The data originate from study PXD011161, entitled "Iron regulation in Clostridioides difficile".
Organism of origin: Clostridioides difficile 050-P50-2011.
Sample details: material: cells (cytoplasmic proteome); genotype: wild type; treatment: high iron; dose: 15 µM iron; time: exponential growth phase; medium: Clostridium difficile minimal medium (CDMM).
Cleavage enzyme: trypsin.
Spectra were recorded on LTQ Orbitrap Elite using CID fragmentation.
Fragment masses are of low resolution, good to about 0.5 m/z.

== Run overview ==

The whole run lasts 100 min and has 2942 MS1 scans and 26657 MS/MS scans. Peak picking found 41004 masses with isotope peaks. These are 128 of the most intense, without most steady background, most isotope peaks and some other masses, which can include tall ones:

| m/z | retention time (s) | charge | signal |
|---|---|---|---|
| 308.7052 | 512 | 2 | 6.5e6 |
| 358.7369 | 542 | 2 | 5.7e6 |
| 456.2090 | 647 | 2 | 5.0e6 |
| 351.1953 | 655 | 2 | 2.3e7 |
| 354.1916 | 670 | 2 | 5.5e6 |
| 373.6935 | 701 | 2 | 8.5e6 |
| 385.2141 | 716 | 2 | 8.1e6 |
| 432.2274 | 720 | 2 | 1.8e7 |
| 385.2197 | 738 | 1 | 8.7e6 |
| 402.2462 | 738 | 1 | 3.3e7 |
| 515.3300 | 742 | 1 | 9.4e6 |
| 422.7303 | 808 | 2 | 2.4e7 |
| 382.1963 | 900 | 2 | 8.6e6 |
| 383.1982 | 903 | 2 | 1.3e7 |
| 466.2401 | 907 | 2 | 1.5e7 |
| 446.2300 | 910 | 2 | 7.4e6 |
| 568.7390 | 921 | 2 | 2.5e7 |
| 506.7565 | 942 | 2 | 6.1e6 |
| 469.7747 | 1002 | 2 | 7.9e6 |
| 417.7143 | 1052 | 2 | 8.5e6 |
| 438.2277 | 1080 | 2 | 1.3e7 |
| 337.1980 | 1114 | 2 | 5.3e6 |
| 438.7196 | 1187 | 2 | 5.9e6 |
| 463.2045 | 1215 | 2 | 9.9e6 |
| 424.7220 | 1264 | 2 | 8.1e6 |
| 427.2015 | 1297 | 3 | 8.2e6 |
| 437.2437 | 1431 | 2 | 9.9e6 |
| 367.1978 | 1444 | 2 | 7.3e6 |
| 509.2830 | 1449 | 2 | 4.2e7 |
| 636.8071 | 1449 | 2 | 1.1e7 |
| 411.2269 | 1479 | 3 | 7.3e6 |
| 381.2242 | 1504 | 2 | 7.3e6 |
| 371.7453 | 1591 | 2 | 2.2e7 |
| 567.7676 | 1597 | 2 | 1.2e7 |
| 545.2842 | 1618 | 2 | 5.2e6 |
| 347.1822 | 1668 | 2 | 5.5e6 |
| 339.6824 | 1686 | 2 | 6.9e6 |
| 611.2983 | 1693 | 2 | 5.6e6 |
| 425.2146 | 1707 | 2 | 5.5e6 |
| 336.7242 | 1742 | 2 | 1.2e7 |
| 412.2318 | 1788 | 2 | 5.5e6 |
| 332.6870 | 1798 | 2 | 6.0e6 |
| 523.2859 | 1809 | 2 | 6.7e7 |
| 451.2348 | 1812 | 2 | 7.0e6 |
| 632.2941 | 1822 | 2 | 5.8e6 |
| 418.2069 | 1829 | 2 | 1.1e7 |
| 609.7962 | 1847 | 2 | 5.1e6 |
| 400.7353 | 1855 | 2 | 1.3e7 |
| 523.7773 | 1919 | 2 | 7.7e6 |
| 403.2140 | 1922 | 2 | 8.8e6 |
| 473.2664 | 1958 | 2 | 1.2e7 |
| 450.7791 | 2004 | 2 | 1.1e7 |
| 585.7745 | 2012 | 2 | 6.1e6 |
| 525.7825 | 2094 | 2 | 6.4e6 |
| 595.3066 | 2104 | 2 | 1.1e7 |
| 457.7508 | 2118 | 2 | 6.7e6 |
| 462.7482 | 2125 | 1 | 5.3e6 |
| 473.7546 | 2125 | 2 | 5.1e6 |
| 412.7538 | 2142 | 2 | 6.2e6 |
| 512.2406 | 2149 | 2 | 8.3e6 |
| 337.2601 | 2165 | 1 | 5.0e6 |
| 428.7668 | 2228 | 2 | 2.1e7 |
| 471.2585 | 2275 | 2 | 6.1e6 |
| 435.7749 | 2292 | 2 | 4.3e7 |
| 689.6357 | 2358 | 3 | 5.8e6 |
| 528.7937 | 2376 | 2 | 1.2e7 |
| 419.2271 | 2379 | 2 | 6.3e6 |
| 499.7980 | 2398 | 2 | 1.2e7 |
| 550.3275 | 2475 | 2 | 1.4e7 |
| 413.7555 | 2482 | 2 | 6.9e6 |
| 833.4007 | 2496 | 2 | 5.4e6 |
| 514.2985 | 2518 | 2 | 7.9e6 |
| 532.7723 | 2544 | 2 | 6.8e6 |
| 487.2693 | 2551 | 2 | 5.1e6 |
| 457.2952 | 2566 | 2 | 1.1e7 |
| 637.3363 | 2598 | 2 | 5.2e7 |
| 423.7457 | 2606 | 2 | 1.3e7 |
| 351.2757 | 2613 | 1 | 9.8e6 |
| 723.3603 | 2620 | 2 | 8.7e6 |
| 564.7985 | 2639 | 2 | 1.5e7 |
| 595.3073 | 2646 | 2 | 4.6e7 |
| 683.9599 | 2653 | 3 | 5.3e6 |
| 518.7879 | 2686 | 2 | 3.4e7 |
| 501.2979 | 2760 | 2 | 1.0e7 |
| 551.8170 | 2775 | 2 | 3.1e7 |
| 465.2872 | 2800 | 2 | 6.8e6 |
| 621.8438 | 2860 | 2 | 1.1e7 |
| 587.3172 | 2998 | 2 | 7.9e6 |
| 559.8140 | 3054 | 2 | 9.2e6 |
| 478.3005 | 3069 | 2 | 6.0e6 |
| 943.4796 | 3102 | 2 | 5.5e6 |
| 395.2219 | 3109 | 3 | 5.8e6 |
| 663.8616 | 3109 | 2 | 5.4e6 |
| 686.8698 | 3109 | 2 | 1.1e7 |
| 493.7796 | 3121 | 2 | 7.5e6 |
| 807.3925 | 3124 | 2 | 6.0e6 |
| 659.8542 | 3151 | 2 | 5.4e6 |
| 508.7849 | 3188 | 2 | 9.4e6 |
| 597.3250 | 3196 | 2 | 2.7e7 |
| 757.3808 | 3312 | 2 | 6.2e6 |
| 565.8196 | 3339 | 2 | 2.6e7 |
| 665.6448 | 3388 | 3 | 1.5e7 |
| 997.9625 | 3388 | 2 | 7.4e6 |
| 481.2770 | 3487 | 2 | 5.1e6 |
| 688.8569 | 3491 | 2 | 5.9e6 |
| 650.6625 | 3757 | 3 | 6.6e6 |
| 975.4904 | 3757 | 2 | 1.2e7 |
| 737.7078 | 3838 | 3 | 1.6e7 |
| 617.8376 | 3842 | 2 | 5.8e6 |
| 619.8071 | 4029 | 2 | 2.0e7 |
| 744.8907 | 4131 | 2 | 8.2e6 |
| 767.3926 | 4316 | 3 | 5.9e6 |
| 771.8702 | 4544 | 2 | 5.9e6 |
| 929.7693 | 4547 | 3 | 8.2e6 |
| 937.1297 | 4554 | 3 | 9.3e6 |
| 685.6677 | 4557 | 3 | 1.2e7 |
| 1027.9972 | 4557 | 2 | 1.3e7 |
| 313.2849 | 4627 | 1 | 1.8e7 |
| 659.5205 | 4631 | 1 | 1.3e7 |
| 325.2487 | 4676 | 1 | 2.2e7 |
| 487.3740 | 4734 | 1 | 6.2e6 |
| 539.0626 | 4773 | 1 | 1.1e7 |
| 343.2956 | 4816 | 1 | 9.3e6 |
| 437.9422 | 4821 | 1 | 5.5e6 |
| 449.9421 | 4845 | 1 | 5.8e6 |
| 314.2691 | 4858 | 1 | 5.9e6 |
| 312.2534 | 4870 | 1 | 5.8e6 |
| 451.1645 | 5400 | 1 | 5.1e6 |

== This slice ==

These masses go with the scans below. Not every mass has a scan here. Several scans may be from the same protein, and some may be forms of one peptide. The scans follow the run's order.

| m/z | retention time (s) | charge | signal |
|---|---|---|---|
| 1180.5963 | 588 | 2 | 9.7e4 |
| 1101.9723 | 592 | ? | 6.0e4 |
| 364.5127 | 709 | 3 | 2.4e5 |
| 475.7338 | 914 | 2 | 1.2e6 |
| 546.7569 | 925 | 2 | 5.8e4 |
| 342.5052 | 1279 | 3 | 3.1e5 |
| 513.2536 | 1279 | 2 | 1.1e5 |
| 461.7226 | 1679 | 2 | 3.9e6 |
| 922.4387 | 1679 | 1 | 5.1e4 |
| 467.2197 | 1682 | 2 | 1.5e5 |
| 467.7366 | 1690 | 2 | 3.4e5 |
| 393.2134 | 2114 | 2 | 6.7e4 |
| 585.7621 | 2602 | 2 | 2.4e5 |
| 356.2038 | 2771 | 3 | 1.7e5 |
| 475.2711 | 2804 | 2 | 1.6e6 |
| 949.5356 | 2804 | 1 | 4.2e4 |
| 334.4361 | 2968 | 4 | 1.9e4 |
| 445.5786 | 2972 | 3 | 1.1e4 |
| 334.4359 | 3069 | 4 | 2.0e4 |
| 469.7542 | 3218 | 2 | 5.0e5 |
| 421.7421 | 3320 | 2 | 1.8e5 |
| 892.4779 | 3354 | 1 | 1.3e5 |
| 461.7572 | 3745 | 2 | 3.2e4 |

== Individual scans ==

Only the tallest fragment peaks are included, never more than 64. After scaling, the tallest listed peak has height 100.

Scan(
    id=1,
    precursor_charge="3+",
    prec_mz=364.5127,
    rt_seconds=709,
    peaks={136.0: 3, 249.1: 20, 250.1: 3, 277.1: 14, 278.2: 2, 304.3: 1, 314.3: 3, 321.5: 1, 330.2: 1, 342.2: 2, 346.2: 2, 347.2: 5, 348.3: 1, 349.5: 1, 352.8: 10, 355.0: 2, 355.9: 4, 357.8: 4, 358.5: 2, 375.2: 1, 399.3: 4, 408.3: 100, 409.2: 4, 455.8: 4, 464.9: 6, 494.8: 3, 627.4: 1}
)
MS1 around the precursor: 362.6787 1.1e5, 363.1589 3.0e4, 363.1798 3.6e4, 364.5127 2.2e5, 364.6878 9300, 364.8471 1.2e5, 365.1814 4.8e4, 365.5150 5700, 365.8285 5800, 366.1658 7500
Match: YITSGGNSHR (90%)
Protein: DUF4132 domain-containing protein (CD630_03400, Q18D80)
Fragment annotation: 249.1 is a(2)+; 277.1 is b(2)+; 314.3 is y(6)++; 347.2 is b(7)++; 357.8 is y(7)++; 399.3 is y(3)+; 408.3 is y(8)++; 455.8 is y(9)-H2O++; 464.9 is y(9)++

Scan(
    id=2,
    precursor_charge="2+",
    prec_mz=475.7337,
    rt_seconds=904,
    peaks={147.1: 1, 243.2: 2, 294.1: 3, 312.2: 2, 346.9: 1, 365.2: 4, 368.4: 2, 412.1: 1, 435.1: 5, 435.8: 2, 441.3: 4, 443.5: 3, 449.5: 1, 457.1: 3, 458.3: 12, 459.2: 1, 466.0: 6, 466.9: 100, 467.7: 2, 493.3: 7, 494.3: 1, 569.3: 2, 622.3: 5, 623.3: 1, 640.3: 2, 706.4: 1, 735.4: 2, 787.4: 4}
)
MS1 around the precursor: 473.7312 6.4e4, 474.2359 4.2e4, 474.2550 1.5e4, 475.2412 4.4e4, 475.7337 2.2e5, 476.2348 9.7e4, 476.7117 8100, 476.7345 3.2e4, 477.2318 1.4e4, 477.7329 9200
Match: QSLEQAM[Oxidation]K (99%)
Protein: DUF4132 domain-containing protein (CD630_03400, Q18D80)
Fragment annotation: 147.1 is y(1)+; 294.1 is y(2)+; 365.2 is y(3)+; 441.3 is b(4)-NH3+; 458.3 is b(4)+; 459.2 is b(4)+ 13C; 466.9 is p-H2O++; 493.3 is y(4)+; 494.3 is y(4)+ 13C; 622.3 is y(5)+; 623.3 is y(5)+ 13C; 640.3 is b(6)-NH3+; 787.4 is b(7)-NH3+

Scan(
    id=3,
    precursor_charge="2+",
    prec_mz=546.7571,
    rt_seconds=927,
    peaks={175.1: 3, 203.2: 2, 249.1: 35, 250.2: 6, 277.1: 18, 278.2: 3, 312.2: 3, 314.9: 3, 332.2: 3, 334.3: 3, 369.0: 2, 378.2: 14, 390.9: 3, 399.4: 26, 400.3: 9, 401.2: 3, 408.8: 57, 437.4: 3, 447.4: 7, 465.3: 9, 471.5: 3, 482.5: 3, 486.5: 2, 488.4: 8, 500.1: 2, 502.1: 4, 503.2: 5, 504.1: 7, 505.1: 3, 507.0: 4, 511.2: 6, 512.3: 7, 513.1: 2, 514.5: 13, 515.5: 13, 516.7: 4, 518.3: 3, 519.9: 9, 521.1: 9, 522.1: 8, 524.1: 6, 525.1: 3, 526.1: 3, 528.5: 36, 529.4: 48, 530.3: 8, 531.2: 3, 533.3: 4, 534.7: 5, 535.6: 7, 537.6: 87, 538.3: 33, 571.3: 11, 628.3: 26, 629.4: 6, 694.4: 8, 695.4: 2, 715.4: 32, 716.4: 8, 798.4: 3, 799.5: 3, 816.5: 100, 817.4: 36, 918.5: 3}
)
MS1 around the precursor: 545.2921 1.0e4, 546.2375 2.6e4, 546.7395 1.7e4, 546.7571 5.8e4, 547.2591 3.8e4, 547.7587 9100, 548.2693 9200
Match: YITSGGN[Deamidated]SHR (95%)
Protein: DUF4132 domain-containing protein (CD630_03400, Q18D80)
Fragment annotation: 175.1 is y(1)+; 249.1 is a(2)+; 277.1 is b(2)+; 312.2 is y(2)+; 378.2 is b(3)+; 399.4 is y(3)+; 400.3 is y(3)+ 13C; 408.8 is y(8)++; 437.4 is a(4)+; 447.4 is b(4)-H2O+; 465.3 is b(4)+; 514.5 is y(4)+; 537.6 is p-H2O++; 571.3 is y(5)+; 628.3 is y(6)+; 629.4 is y(6)+ 13C; 694.4 is b(7)+; 695.4 is b(7)+ 13C; 715.4 is y(7)+; 716.4 is y(7)+ 13C; 798.4 is y(8)-H2O+; 799.5 is y(8)-NH3+; 816.5 is y(8)+; 817.4 is y(8)+ 13C; 918.5 is b(9)+

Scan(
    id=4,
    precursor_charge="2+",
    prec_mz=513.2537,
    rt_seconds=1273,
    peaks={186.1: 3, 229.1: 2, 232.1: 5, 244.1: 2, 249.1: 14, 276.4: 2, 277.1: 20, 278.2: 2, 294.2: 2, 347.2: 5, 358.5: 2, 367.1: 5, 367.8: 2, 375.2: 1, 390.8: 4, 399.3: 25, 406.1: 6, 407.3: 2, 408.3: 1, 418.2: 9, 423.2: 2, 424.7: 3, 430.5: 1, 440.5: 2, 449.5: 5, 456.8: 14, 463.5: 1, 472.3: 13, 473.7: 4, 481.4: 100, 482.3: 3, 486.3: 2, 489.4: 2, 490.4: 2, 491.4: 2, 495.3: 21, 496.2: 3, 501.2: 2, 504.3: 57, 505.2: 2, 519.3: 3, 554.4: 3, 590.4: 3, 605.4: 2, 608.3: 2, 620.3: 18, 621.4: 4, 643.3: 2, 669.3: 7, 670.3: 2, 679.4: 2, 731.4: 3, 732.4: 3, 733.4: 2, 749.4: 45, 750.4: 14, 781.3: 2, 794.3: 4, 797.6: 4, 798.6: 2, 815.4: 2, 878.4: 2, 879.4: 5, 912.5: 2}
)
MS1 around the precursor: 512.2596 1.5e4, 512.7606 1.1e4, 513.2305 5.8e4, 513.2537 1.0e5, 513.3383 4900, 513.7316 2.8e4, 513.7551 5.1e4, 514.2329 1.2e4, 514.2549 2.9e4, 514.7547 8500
Match: LDKDM[Oxidation]LM[Oxidation]K (95%)
Protein: DUF4132 domain-containing protein (CD630_03400, Q18D80)
Fragment annotation: 277.1 is y(2)-NH3+; 399.3 is y(6)++; 456.8 is y(7)++; 472.3 is b(4)+; 504.3 is p-H2O++; 554.4 is y(4)+; 669.3 is y(5)+; 670.3 is y(5)+ 13C; 879.4 is b(7)+

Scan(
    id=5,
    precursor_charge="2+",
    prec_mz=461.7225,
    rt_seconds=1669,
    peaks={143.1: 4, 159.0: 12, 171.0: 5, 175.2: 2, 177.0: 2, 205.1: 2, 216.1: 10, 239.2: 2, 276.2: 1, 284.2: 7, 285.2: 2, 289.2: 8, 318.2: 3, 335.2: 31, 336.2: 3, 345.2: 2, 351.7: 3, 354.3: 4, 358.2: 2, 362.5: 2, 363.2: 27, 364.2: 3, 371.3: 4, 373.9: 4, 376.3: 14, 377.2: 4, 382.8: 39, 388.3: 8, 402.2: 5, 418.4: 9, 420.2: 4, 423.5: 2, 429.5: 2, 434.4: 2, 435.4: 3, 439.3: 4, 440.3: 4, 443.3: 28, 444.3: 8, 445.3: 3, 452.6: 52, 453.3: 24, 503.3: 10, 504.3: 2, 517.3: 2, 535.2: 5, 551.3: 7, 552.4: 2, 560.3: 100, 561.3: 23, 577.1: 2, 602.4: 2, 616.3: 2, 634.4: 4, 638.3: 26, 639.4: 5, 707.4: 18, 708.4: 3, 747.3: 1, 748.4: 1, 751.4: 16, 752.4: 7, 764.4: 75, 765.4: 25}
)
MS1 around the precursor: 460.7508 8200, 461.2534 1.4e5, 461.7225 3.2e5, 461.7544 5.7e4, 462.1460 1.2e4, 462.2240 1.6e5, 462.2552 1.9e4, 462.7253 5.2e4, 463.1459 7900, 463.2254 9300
Match: SAGFGDVNR (99%)
Protein: DUF4132 domain-containing protein (CD630_03400, Q18D80)
Fragment annotation: 159.0 is b(2)+; 175.2 is y(1)+; 216.1 is b(3)+; 289.2 is y(2)+; 335.2 is a(4)+; 354.3 is y(6)++; 363.2 is b(4)+; 364.2 is b(4)+ 13C; 382.8 is y(7)++; 388.3 is y(3)+; 402.2 is b(5)-H2O+; 418.4 is y(8)++; 420.2 is b(5)+; 452.6 is p-H2O++; 503.3 is y(4)+; 504.3 is y(4)+ 13C; 517.3 is b(6)-H2O+; 535.2 is b(6)+; 560.3 is y(5)+; 561.3 is y(5)+ 13C; 616.3 is b(7)-H2O+; 634.4 is b(7)+; 707.4 is y(6)+; 708.4 is y(6)+ 13C; 764.4 is y(7)+; 765.4 is y(7)+ 13C

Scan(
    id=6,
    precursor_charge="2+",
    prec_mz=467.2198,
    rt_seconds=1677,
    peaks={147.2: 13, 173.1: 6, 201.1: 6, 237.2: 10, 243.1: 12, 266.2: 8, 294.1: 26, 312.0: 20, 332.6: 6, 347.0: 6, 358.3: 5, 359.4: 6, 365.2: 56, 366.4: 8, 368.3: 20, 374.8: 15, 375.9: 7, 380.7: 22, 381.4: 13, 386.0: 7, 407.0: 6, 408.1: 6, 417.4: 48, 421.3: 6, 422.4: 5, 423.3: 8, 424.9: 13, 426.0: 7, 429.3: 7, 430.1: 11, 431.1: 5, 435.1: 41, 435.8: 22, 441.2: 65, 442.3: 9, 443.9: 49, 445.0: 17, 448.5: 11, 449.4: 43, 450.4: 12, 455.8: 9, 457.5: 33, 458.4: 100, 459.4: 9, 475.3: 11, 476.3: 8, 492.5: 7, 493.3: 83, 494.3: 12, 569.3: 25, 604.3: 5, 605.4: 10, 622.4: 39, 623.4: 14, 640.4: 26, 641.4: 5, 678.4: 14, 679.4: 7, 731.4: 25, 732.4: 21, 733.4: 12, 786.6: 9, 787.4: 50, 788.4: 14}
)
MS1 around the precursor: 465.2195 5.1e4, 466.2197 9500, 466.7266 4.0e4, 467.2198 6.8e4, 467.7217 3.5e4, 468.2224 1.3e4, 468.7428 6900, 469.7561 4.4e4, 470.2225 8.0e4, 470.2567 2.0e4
Relative to scan 2, the neutral mass is about 17.03 Da lighter. The peaks in common include that scan's y(1)+, y(3)+, y(4)+ and y(5)+. Shifted by that mass: scan 2's b(4)+ to 441.2.
Match: [Gln->pyro-Glu]-QSLEQAM[Oxidation]K (99%)
Protein: DUF4132 domain-containing protein (CD630_03400, Q18D80)
Fragment annotation: 147.2 is y(1)+; 294.1 is y(2)+ or b(3)-H2O+; 365.2 is y(3)+; 366.4 is y(3)+ 13C; 368.3 is y(6)++; 423.3 is b(4)-H2O+; 441.2 is b(4)+; 442.3 is b(4)+ 13C; 458.4 is p-H2O++; 493.3 is y(4)+; 494.3 is y(4)+ 13C; 569.3 is b(5)+; 604.3 is y(5)-H2O+; 622.4 is y(5)+; 623.4 is y(5)+ 13C; 640.4 is b(6)+; 641.4 is b(6)+ 13C; 787.4 is b(7)+; 788.4 is b(7)+ 13C

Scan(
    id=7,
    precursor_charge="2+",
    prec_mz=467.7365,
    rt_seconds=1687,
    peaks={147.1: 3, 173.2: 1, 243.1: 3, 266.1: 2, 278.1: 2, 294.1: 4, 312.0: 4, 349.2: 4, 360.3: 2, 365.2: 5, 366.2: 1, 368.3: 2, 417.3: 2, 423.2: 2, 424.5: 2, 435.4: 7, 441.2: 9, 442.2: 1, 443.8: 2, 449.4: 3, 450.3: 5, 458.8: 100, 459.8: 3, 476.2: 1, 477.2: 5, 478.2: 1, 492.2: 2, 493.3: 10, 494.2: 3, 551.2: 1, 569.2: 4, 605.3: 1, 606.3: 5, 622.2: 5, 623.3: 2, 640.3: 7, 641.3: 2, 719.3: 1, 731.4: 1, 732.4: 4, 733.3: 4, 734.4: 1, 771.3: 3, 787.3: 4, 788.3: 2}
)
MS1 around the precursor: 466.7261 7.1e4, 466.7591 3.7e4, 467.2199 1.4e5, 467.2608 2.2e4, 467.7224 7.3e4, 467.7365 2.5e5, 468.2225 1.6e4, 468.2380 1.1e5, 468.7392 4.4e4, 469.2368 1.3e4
Against scan 2, the neutral mass is about 15.99 Da lighter. Recurring here: that scan's y(1)+. Shifted by that mass: that scan's y(2)+ to 278.1, y(3)+ to 349.2, y(4)+ to 477.2, y(5)+ to 606.3.
Match: QSLEQAMK (99%)
Protein: DUF4132 domain-containing protein (CD630_03400, Q18D80)
Fragment annotation: 147.1 is y(1)+; 278.1 is y(2)+; 312.0 is b(3)-NH3+; 349.2 is y(3)+; 441.2 is b(4)-NH3+; 442.2 is b(4)-NH3+ 13C; 458.8 is p-H2O++; 477.2 is y(4)+; 478.2 is y(4)+ 13C; 569.2 is b(5)-NH3+; 606.3 is y(5)+; 640.3 is b(6)-NH3+; 641.3 is b(6)-NH3+ 13C; 771.3 is b(7)-NH3+

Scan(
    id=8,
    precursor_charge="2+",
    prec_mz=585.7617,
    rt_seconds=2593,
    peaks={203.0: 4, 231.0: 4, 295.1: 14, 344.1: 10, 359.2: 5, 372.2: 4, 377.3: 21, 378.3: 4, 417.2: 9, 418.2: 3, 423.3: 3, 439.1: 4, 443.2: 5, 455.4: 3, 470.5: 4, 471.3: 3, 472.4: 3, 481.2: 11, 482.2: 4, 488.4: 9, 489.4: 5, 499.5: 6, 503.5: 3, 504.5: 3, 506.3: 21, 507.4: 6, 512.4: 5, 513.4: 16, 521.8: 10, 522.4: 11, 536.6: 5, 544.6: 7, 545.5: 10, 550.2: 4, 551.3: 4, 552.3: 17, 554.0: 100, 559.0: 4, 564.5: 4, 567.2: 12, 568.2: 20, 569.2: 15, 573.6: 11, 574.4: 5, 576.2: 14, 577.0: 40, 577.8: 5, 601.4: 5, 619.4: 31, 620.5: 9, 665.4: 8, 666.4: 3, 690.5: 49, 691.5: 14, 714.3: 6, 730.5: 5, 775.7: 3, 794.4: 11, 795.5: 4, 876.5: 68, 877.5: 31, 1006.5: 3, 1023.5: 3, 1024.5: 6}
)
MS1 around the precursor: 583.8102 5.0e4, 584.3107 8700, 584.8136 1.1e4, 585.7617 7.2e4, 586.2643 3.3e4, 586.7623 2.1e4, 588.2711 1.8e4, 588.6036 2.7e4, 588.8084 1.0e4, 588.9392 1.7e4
Match: M[Oxidation]M[Oxidation]WALETEK (99%)
Protein: DUF4132 domain-containing protein (CD630_03400, Q18D80)
Fragment annotation: 295.1 is b(2)+; 359.2 is y(3)-H2O+; 377.3 is y(3)+; 378.3 is y(3)+ 13C; 481.2 is b(3)+; 482.2 is b(3)+ 13C; 488.4 is y(4)-H2O+; 506.3 is y(4)+; 507.4 is y(4)+ 13C; 512.4 is y(8)++; 552.3 is b(4)+; 577.0 is p-H2O++; 601.4 is y(5)-H2O+; 619.4 is y(5)+; 620.5 is y(5)+ 13C; 665.4 is b(5)+; 666.4 is b(5)+ 13C; 690.5 is y(6)+; 691.5 is y(6)+ 13C; 794.4 is b(6)+; 795.5 is b(6)+ 13C; 876.5 is y(7)+; 877.5 is y(7)+ 13C; 1023.5 is y(8)+; 1024.5 is b(8)+

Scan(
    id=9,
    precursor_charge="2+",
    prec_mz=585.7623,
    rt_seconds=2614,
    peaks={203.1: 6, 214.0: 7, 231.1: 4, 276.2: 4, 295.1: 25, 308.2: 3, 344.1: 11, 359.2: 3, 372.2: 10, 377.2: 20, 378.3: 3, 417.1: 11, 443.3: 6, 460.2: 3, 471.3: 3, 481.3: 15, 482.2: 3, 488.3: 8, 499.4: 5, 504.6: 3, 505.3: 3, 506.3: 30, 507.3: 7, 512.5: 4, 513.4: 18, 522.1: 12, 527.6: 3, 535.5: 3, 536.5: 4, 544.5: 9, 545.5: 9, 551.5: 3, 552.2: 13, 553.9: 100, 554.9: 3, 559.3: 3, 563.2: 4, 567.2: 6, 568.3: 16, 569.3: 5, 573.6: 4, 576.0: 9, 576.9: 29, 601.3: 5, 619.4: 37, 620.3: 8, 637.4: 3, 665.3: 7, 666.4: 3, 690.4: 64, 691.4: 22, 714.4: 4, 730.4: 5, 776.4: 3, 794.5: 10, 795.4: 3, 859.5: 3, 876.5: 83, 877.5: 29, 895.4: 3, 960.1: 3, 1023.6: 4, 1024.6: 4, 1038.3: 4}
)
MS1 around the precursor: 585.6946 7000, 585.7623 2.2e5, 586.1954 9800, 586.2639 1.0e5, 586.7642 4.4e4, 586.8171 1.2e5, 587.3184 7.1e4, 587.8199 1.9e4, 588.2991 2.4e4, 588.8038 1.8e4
The same precursor as scan 8 and at about the same time. The peaks in common include that scan's b(5)+, b(6)+, y(3)+, y(4)+, y(5)+, y(6)+, y(7)+ and y(8)+.
Match: M[Oxidation]M[Oxidation]WALETEK (99%)
Protein: DUF4132 domain-containing protein (CD630_03400, Q18D80)
Fragment annotation: 276.2 is y(2)+; 295.1 is b(2)+; 359.2 is y(3)-H2O+; 377.2 is y(3)+; 378.3 is y(3)+ 13C; 481.3 is b(3)+; 482.2 is b(3)+ 13C; 488.3 is y(4)-H2O+; 506.3 is y(4)+; 507.3 is y(4)+ 13C; 552.2 is b(4)+; 576.9 is p-H2O++; 601.3 is y(5)-H2O+; 619.4 is y(5)+; 620.3 is y(5)+ 13C; 665.3 is b(5)+; 666.4 is b(5)+ 13C; 690.4 is y(6)+; 691.4 is y(6)+ 13C; 776.4 is b(6)-H2O+; 794.5 is b(6)+; 795.4 is b(6)+ 13C; 859.5 is y(7)-NH3+; 876.5 is y(7)+; 877.5 is y(7)+ 13C; 895.4 is b(7)+; 1023.6 is y(8)+

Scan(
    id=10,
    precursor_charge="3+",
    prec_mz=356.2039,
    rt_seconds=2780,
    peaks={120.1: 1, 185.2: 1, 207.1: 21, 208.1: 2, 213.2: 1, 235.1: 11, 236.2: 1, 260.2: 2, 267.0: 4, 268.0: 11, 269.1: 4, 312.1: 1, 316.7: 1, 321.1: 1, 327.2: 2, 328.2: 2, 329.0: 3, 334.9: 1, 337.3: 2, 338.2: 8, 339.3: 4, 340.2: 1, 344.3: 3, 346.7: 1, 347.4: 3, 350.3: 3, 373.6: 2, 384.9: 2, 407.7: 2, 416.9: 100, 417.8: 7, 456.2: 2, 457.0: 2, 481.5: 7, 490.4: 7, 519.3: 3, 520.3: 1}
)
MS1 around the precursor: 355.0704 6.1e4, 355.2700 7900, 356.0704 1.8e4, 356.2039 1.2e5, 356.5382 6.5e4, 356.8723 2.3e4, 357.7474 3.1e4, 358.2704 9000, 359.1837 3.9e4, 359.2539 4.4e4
Match: SFSLLPM[Oxidation]KK (95%)
Protein: DUF4132 domain-containing protein (CD630_03400, Q18D80)
Fragment annotation: 207.1 is a(2)+; 235.1 is b(2)+; 260.2 is y(4)++; 416.9 is y(7)++; 490.4 is y(8)++; 519.3 is y(4)+; 520.3 is y(4)+ 13C

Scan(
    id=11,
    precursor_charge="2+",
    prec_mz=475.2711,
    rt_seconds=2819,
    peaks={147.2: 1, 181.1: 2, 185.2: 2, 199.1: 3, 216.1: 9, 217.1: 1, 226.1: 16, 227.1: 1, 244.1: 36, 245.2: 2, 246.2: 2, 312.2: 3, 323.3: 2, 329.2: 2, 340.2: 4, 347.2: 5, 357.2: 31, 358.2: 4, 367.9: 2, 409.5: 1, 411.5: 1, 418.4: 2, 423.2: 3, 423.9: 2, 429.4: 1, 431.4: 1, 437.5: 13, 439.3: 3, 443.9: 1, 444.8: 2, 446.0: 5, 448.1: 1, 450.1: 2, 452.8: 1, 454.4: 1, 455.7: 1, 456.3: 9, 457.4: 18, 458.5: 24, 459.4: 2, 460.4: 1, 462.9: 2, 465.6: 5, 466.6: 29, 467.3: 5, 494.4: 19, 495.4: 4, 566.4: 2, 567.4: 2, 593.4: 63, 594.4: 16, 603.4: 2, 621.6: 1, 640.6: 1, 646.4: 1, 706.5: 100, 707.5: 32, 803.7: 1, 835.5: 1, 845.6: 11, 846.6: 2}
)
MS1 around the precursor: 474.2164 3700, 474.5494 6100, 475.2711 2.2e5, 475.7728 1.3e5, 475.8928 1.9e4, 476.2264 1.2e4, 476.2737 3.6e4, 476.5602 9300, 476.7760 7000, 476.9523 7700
Match: NEIVFTVK (99%)
Protein: DUF4132 domain-containing protein (CD630_03400, Q18D80)
Fragment annotation: 216.1 is a(2)+; 226.1 is b(2)-H2O+; 244.1 is b(2)+; 340.2 is b(3)-NH3+; 347.2 is y(3)+; 357.2 is b(3)+; 358.2 is b(3)+ 13C; 418.4 is y(7)++; 439.3 is b(4)-NH3+; 456.3 is b(4)+; 466.6 is p-H2O++; 494.4 is y(4)+; 495.4 is y(4)+ 13C; 593.4 is y(5)+; 594.4 is y(5)+ 13C; 706.5 is y(6)+; 707.5 is y(6)+ 13C

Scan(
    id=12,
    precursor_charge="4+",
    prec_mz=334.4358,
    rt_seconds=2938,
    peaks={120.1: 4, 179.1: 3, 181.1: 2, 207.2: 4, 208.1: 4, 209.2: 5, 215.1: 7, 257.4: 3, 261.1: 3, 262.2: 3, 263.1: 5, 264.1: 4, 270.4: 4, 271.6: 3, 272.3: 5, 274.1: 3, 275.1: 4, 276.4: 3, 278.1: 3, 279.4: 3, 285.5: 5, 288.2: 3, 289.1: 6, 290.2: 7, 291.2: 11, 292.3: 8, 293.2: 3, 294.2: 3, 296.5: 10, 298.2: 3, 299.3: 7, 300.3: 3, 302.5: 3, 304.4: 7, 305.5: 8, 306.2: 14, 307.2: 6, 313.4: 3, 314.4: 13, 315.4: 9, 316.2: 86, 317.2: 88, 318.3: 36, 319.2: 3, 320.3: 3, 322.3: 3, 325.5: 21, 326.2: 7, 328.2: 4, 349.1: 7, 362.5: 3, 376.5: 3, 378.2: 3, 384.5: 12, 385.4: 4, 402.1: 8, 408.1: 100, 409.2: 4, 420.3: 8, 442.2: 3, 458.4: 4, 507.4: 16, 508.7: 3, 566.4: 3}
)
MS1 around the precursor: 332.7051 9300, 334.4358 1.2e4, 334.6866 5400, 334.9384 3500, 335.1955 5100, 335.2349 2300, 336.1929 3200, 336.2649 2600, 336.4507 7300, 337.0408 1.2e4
Match: LAHPVHLFESGK (98%)
Protein: DUF4132 domain-containing protein (CD630_03400, Q18D80)
Fragment annotation: 120.1 is imm(F); 291.2 is y(3)+; 306.2 is b(8)+++ or y(8)+++; 384.5 is y(10)+++ or b(7)++; 408.1 is y(11)+++; 420.3 is y(4)+; 507.4 is y(9)++

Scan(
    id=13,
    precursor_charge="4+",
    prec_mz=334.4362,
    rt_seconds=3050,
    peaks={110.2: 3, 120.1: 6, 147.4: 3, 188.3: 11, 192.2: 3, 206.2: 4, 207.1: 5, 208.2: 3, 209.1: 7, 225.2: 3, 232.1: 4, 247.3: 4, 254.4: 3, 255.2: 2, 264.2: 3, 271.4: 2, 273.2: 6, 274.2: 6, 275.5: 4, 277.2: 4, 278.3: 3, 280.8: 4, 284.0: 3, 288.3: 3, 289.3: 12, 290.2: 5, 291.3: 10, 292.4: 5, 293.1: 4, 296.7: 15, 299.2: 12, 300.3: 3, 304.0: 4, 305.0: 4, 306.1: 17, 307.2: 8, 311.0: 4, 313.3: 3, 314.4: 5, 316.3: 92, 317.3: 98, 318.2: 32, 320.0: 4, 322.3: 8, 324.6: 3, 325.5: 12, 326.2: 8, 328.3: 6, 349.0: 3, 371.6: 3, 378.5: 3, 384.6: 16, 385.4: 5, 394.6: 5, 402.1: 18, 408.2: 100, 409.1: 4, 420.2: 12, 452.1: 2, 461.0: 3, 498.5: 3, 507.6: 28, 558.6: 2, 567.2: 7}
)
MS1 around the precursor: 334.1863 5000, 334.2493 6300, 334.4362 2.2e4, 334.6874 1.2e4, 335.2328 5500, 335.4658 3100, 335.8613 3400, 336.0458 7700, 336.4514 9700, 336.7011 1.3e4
Same precursor as scan 12, but 2 min later. Recurring here: scan 12's y(3)+, y(4)+, y(9)++ and y(11)+++.
Match: LAHPVHLFESGK (99%)
Protein: DUF4132 domain-containing protein (CD630_03400, Q18D80)
Fragment annotation: 110.2 is imm(H); 120.1 is imm(F); 291.3 is y(3)+; 322.3 is b(3)+; 384.6 is y(10)+++ or b(7)++; 408.2 is y(11)+++; 420.2 is y(4)+; 507.6 is y(9)++

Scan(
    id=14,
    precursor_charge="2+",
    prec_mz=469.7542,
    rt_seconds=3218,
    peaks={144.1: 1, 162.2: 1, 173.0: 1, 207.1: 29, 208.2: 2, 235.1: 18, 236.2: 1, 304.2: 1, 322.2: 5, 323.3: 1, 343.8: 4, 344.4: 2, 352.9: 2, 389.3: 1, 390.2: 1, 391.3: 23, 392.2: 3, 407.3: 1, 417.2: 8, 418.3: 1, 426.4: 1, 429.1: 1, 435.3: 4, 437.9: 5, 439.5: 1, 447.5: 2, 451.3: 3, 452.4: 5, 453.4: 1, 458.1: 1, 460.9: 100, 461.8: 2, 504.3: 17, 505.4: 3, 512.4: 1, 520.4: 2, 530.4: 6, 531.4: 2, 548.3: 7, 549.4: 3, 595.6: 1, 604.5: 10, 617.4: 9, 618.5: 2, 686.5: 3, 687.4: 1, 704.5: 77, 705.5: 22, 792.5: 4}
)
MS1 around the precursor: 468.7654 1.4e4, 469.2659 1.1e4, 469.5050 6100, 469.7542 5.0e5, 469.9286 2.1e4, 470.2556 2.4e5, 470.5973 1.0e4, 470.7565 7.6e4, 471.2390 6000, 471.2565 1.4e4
Match: SFSLLPM[Oxidation]K (99%)
Protein: DUF4132 domain-containing protein (CD630_03400, Q18D80)
Fragment annotation: 207.1 is a(2)+; 235.1 is b(2)+; 322.2 is b(3)+; 343.8 is y(6)-H2O++; 391.3 is y(3)+; 392.2 is y(3)+ 13C; 417.2 is b(4)-H2O+; 418.3 is b(4)-H2O+ 13C; 435.3 is b(4)+; 460.9 is p-H2O++; 504.3 is y(4)+; 505.4 is y(4)+ 13C; 530.4 is b(5)-H2O+; 531.4 is b(5)-H2O+ 13C; 548.3 is b(5)+; 549.4 is b(5)+ 13C; 617.4 is y(5)+; 618.5 is y(5)+ 13C; 686.5 is y(6)-H2O+; 704.5 is y(6)+; 705.5 is y(6)+ 13C; 792.5 is b(7)+

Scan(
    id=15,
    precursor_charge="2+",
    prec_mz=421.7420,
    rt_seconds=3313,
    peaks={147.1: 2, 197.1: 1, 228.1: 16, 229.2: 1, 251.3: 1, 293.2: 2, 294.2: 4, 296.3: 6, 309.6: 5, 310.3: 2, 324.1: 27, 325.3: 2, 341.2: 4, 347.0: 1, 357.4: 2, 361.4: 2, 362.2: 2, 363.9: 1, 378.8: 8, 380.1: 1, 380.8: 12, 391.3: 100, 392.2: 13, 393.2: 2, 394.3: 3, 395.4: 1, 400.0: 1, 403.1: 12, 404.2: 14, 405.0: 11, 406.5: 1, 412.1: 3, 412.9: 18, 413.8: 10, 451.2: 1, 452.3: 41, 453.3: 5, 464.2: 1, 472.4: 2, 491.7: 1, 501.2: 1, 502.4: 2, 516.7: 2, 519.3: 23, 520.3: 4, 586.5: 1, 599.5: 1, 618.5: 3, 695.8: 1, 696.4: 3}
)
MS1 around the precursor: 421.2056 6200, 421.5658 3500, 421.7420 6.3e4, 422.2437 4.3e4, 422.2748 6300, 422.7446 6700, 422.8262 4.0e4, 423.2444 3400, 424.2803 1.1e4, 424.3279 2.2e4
Match: [Gln->pyro-Glu]-QIVQPFK (50%); [Gln->pyro-Glu]-QLVQPFK (50%)
Mass alone cannot separate the I and L versions.
Protein: DUF4132 domain-containing protein (CD630_03400, Q18D80)
Fragment annotation (best match): 294.2 is y(2)+; 296.3 is a(3)+; 309.6 is y(5)++; 324.1 is b(3)+; 391.3 is y(3)+; 392.2 is y(3)+ 13C; 412.9 is p-H2O++; 452.3 is b(4)+; 453.3 is b(4)+ 13C; 519.3 is y(4)+; 520.3 is y(4)+ 13C; 618.5 is y(5)+; 696.4 is b(6)+

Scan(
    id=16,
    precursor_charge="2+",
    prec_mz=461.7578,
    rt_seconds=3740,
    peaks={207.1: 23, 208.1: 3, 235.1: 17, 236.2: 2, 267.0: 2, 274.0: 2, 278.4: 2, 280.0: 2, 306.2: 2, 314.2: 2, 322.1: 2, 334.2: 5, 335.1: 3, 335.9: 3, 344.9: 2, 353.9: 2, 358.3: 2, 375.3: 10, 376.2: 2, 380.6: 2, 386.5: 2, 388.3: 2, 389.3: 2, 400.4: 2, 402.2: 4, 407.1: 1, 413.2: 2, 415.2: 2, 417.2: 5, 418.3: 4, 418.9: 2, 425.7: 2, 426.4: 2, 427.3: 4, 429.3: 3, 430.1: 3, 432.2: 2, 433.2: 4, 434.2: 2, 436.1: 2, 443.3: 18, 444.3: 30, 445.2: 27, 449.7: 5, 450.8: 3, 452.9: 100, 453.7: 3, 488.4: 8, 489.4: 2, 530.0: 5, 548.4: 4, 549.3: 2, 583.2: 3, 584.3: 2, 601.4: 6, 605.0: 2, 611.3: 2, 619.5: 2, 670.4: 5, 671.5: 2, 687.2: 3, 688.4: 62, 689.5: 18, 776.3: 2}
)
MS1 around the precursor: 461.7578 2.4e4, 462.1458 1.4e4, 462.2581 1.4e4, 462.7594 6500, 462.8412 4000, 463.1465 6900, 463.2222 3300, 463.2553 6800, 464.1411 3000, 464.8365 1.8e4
Against scan 14, this peptide measures about 15.99 Da lighter. Shared peaks include that scan's b(2)+ and b(5)+. Moved by the same mass: scan 14's y(3)+ to 375.3, y(4)+ to 488.4, y(5)+ to 601.4, y(6)+ to 688.4.
Match: SFSLLPMK (99%)
Protein: DUF4132 domain-containing protein (CD630_03400, Q18D80)
Fragment annotation: 207.1 is a(2)+; 235.1 is b(2)+; 358.3 is y(3)-NH3+; 375.3 is y(3)+; 376.2 is y(3)+ 13C; 417.2 is b(4)-H2O+; 452.9 is p-H2O++; 488.4 is y(4)+; 489.4 is y(4)+ 13C; 548.4 is b(5)+; 601.4 is y(5)+; 670.4 is y(6)-H2O+; 671.5 is y(6)-H2O+ 13C; 688.4 is y(6)+; 689.5 is y(6)+ 13C

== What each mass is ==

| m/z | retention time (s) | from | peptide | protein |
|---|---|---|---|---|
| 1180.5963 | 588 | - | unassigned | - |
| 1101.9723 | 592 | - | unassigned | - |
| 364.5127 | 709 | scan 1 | YITSGGNSHR | DUF4132 domain-containing protein (Q18D80) |
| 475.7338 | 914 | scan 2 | QSLEQAM[Oxidation]K | DUF4132 domain-containing protein (Q18D80) |
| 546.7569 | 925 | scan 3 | YITSGGN[Deamidated]SHR | DUF4132 domain-containing protein (Q18D80) |
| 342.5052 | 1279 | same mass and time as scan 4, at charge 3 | LDKDM[Oxidation]LM[Oxidation]K | DUF4132 domain-containing protein (Q18D80) |
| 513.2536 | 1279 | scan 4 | LDKDM[Oxidation]LM[Oxidation]K | DUF4132 domain-containing protein (Q18D80) |
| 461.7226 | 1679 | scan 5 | SAGFGDVNR | DUF4132 domain-containing protein (Q18D80) |
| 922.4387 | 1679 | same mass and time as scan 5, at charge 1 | SAGFGDVNR | DUF4132 domain-containing protein (Q18D80) |
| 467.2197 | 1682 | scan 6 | [Gln->pyro-Glu]-QSLEQAM[Oxidation]K | DUF4132 domain-containing protein (Q18D80) |
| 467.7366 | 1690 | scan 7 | QSLEQAMK | DUF4132 domain-containing protein (Q18D80) |
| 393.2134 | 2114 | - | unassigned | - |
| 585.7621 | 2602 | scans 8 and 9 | M[Oxidation]M[Oxidation]WALETEK | DUF4132 domain-containing protein (Q18D80) |
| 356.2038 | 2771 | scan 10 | SFSLLPM[Oxidation]KK | DUF4132 domain-containing protein (Q18D80) |
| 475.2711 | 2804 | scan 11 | NEIVFTVK | DUF4132 domain-containing protein (Q18D80) |
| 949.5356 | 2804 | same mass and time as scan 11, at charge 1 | NEIVFTVK | DUF4132 domain-containing protein (Q18D80) |
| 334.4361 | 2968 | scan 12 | LAHPVHLFESGK | DUF4132 domain-containing protein (Q18D80) |
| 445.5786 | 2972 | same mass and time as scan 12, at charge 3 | LAHPVHLFESGK | DUF4132 domain-containing protein (Q18D80) |
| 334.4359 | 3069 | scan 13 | LAHPVHLFESGK | DUF4132 domain-containing protein (Q18D80) |
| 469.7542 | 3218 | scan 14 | SFSLLPM[Oxidation]K | DUF4132 domain-containing protein (Q18D80) |
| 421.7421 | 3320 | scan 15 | [Gln->pyro-Glu]-QIVQPFK (I or L uncertain) | DUF4132 domain-containing protein (Q18D80) |
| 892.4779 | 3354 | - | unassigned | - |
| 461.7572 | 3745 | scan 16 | SFSLLPMK | DUF4132 domain-containing protein (Q18D80) |

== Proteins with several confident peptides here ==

- Scans 1, 2, 3, 4, 5, 6, 7, 8, 9, 10, 11, 12, 13, 14, 15 and 16: 10 peptides of DUF4132 domain-containing protein (CD630_03400, Q18D80). These scans cover residues 1169-1178, 1191-1198, 1211-1219, 1264-1281, 1352-1367, 1423-1434 and 1446-1452 of its 1685 residues.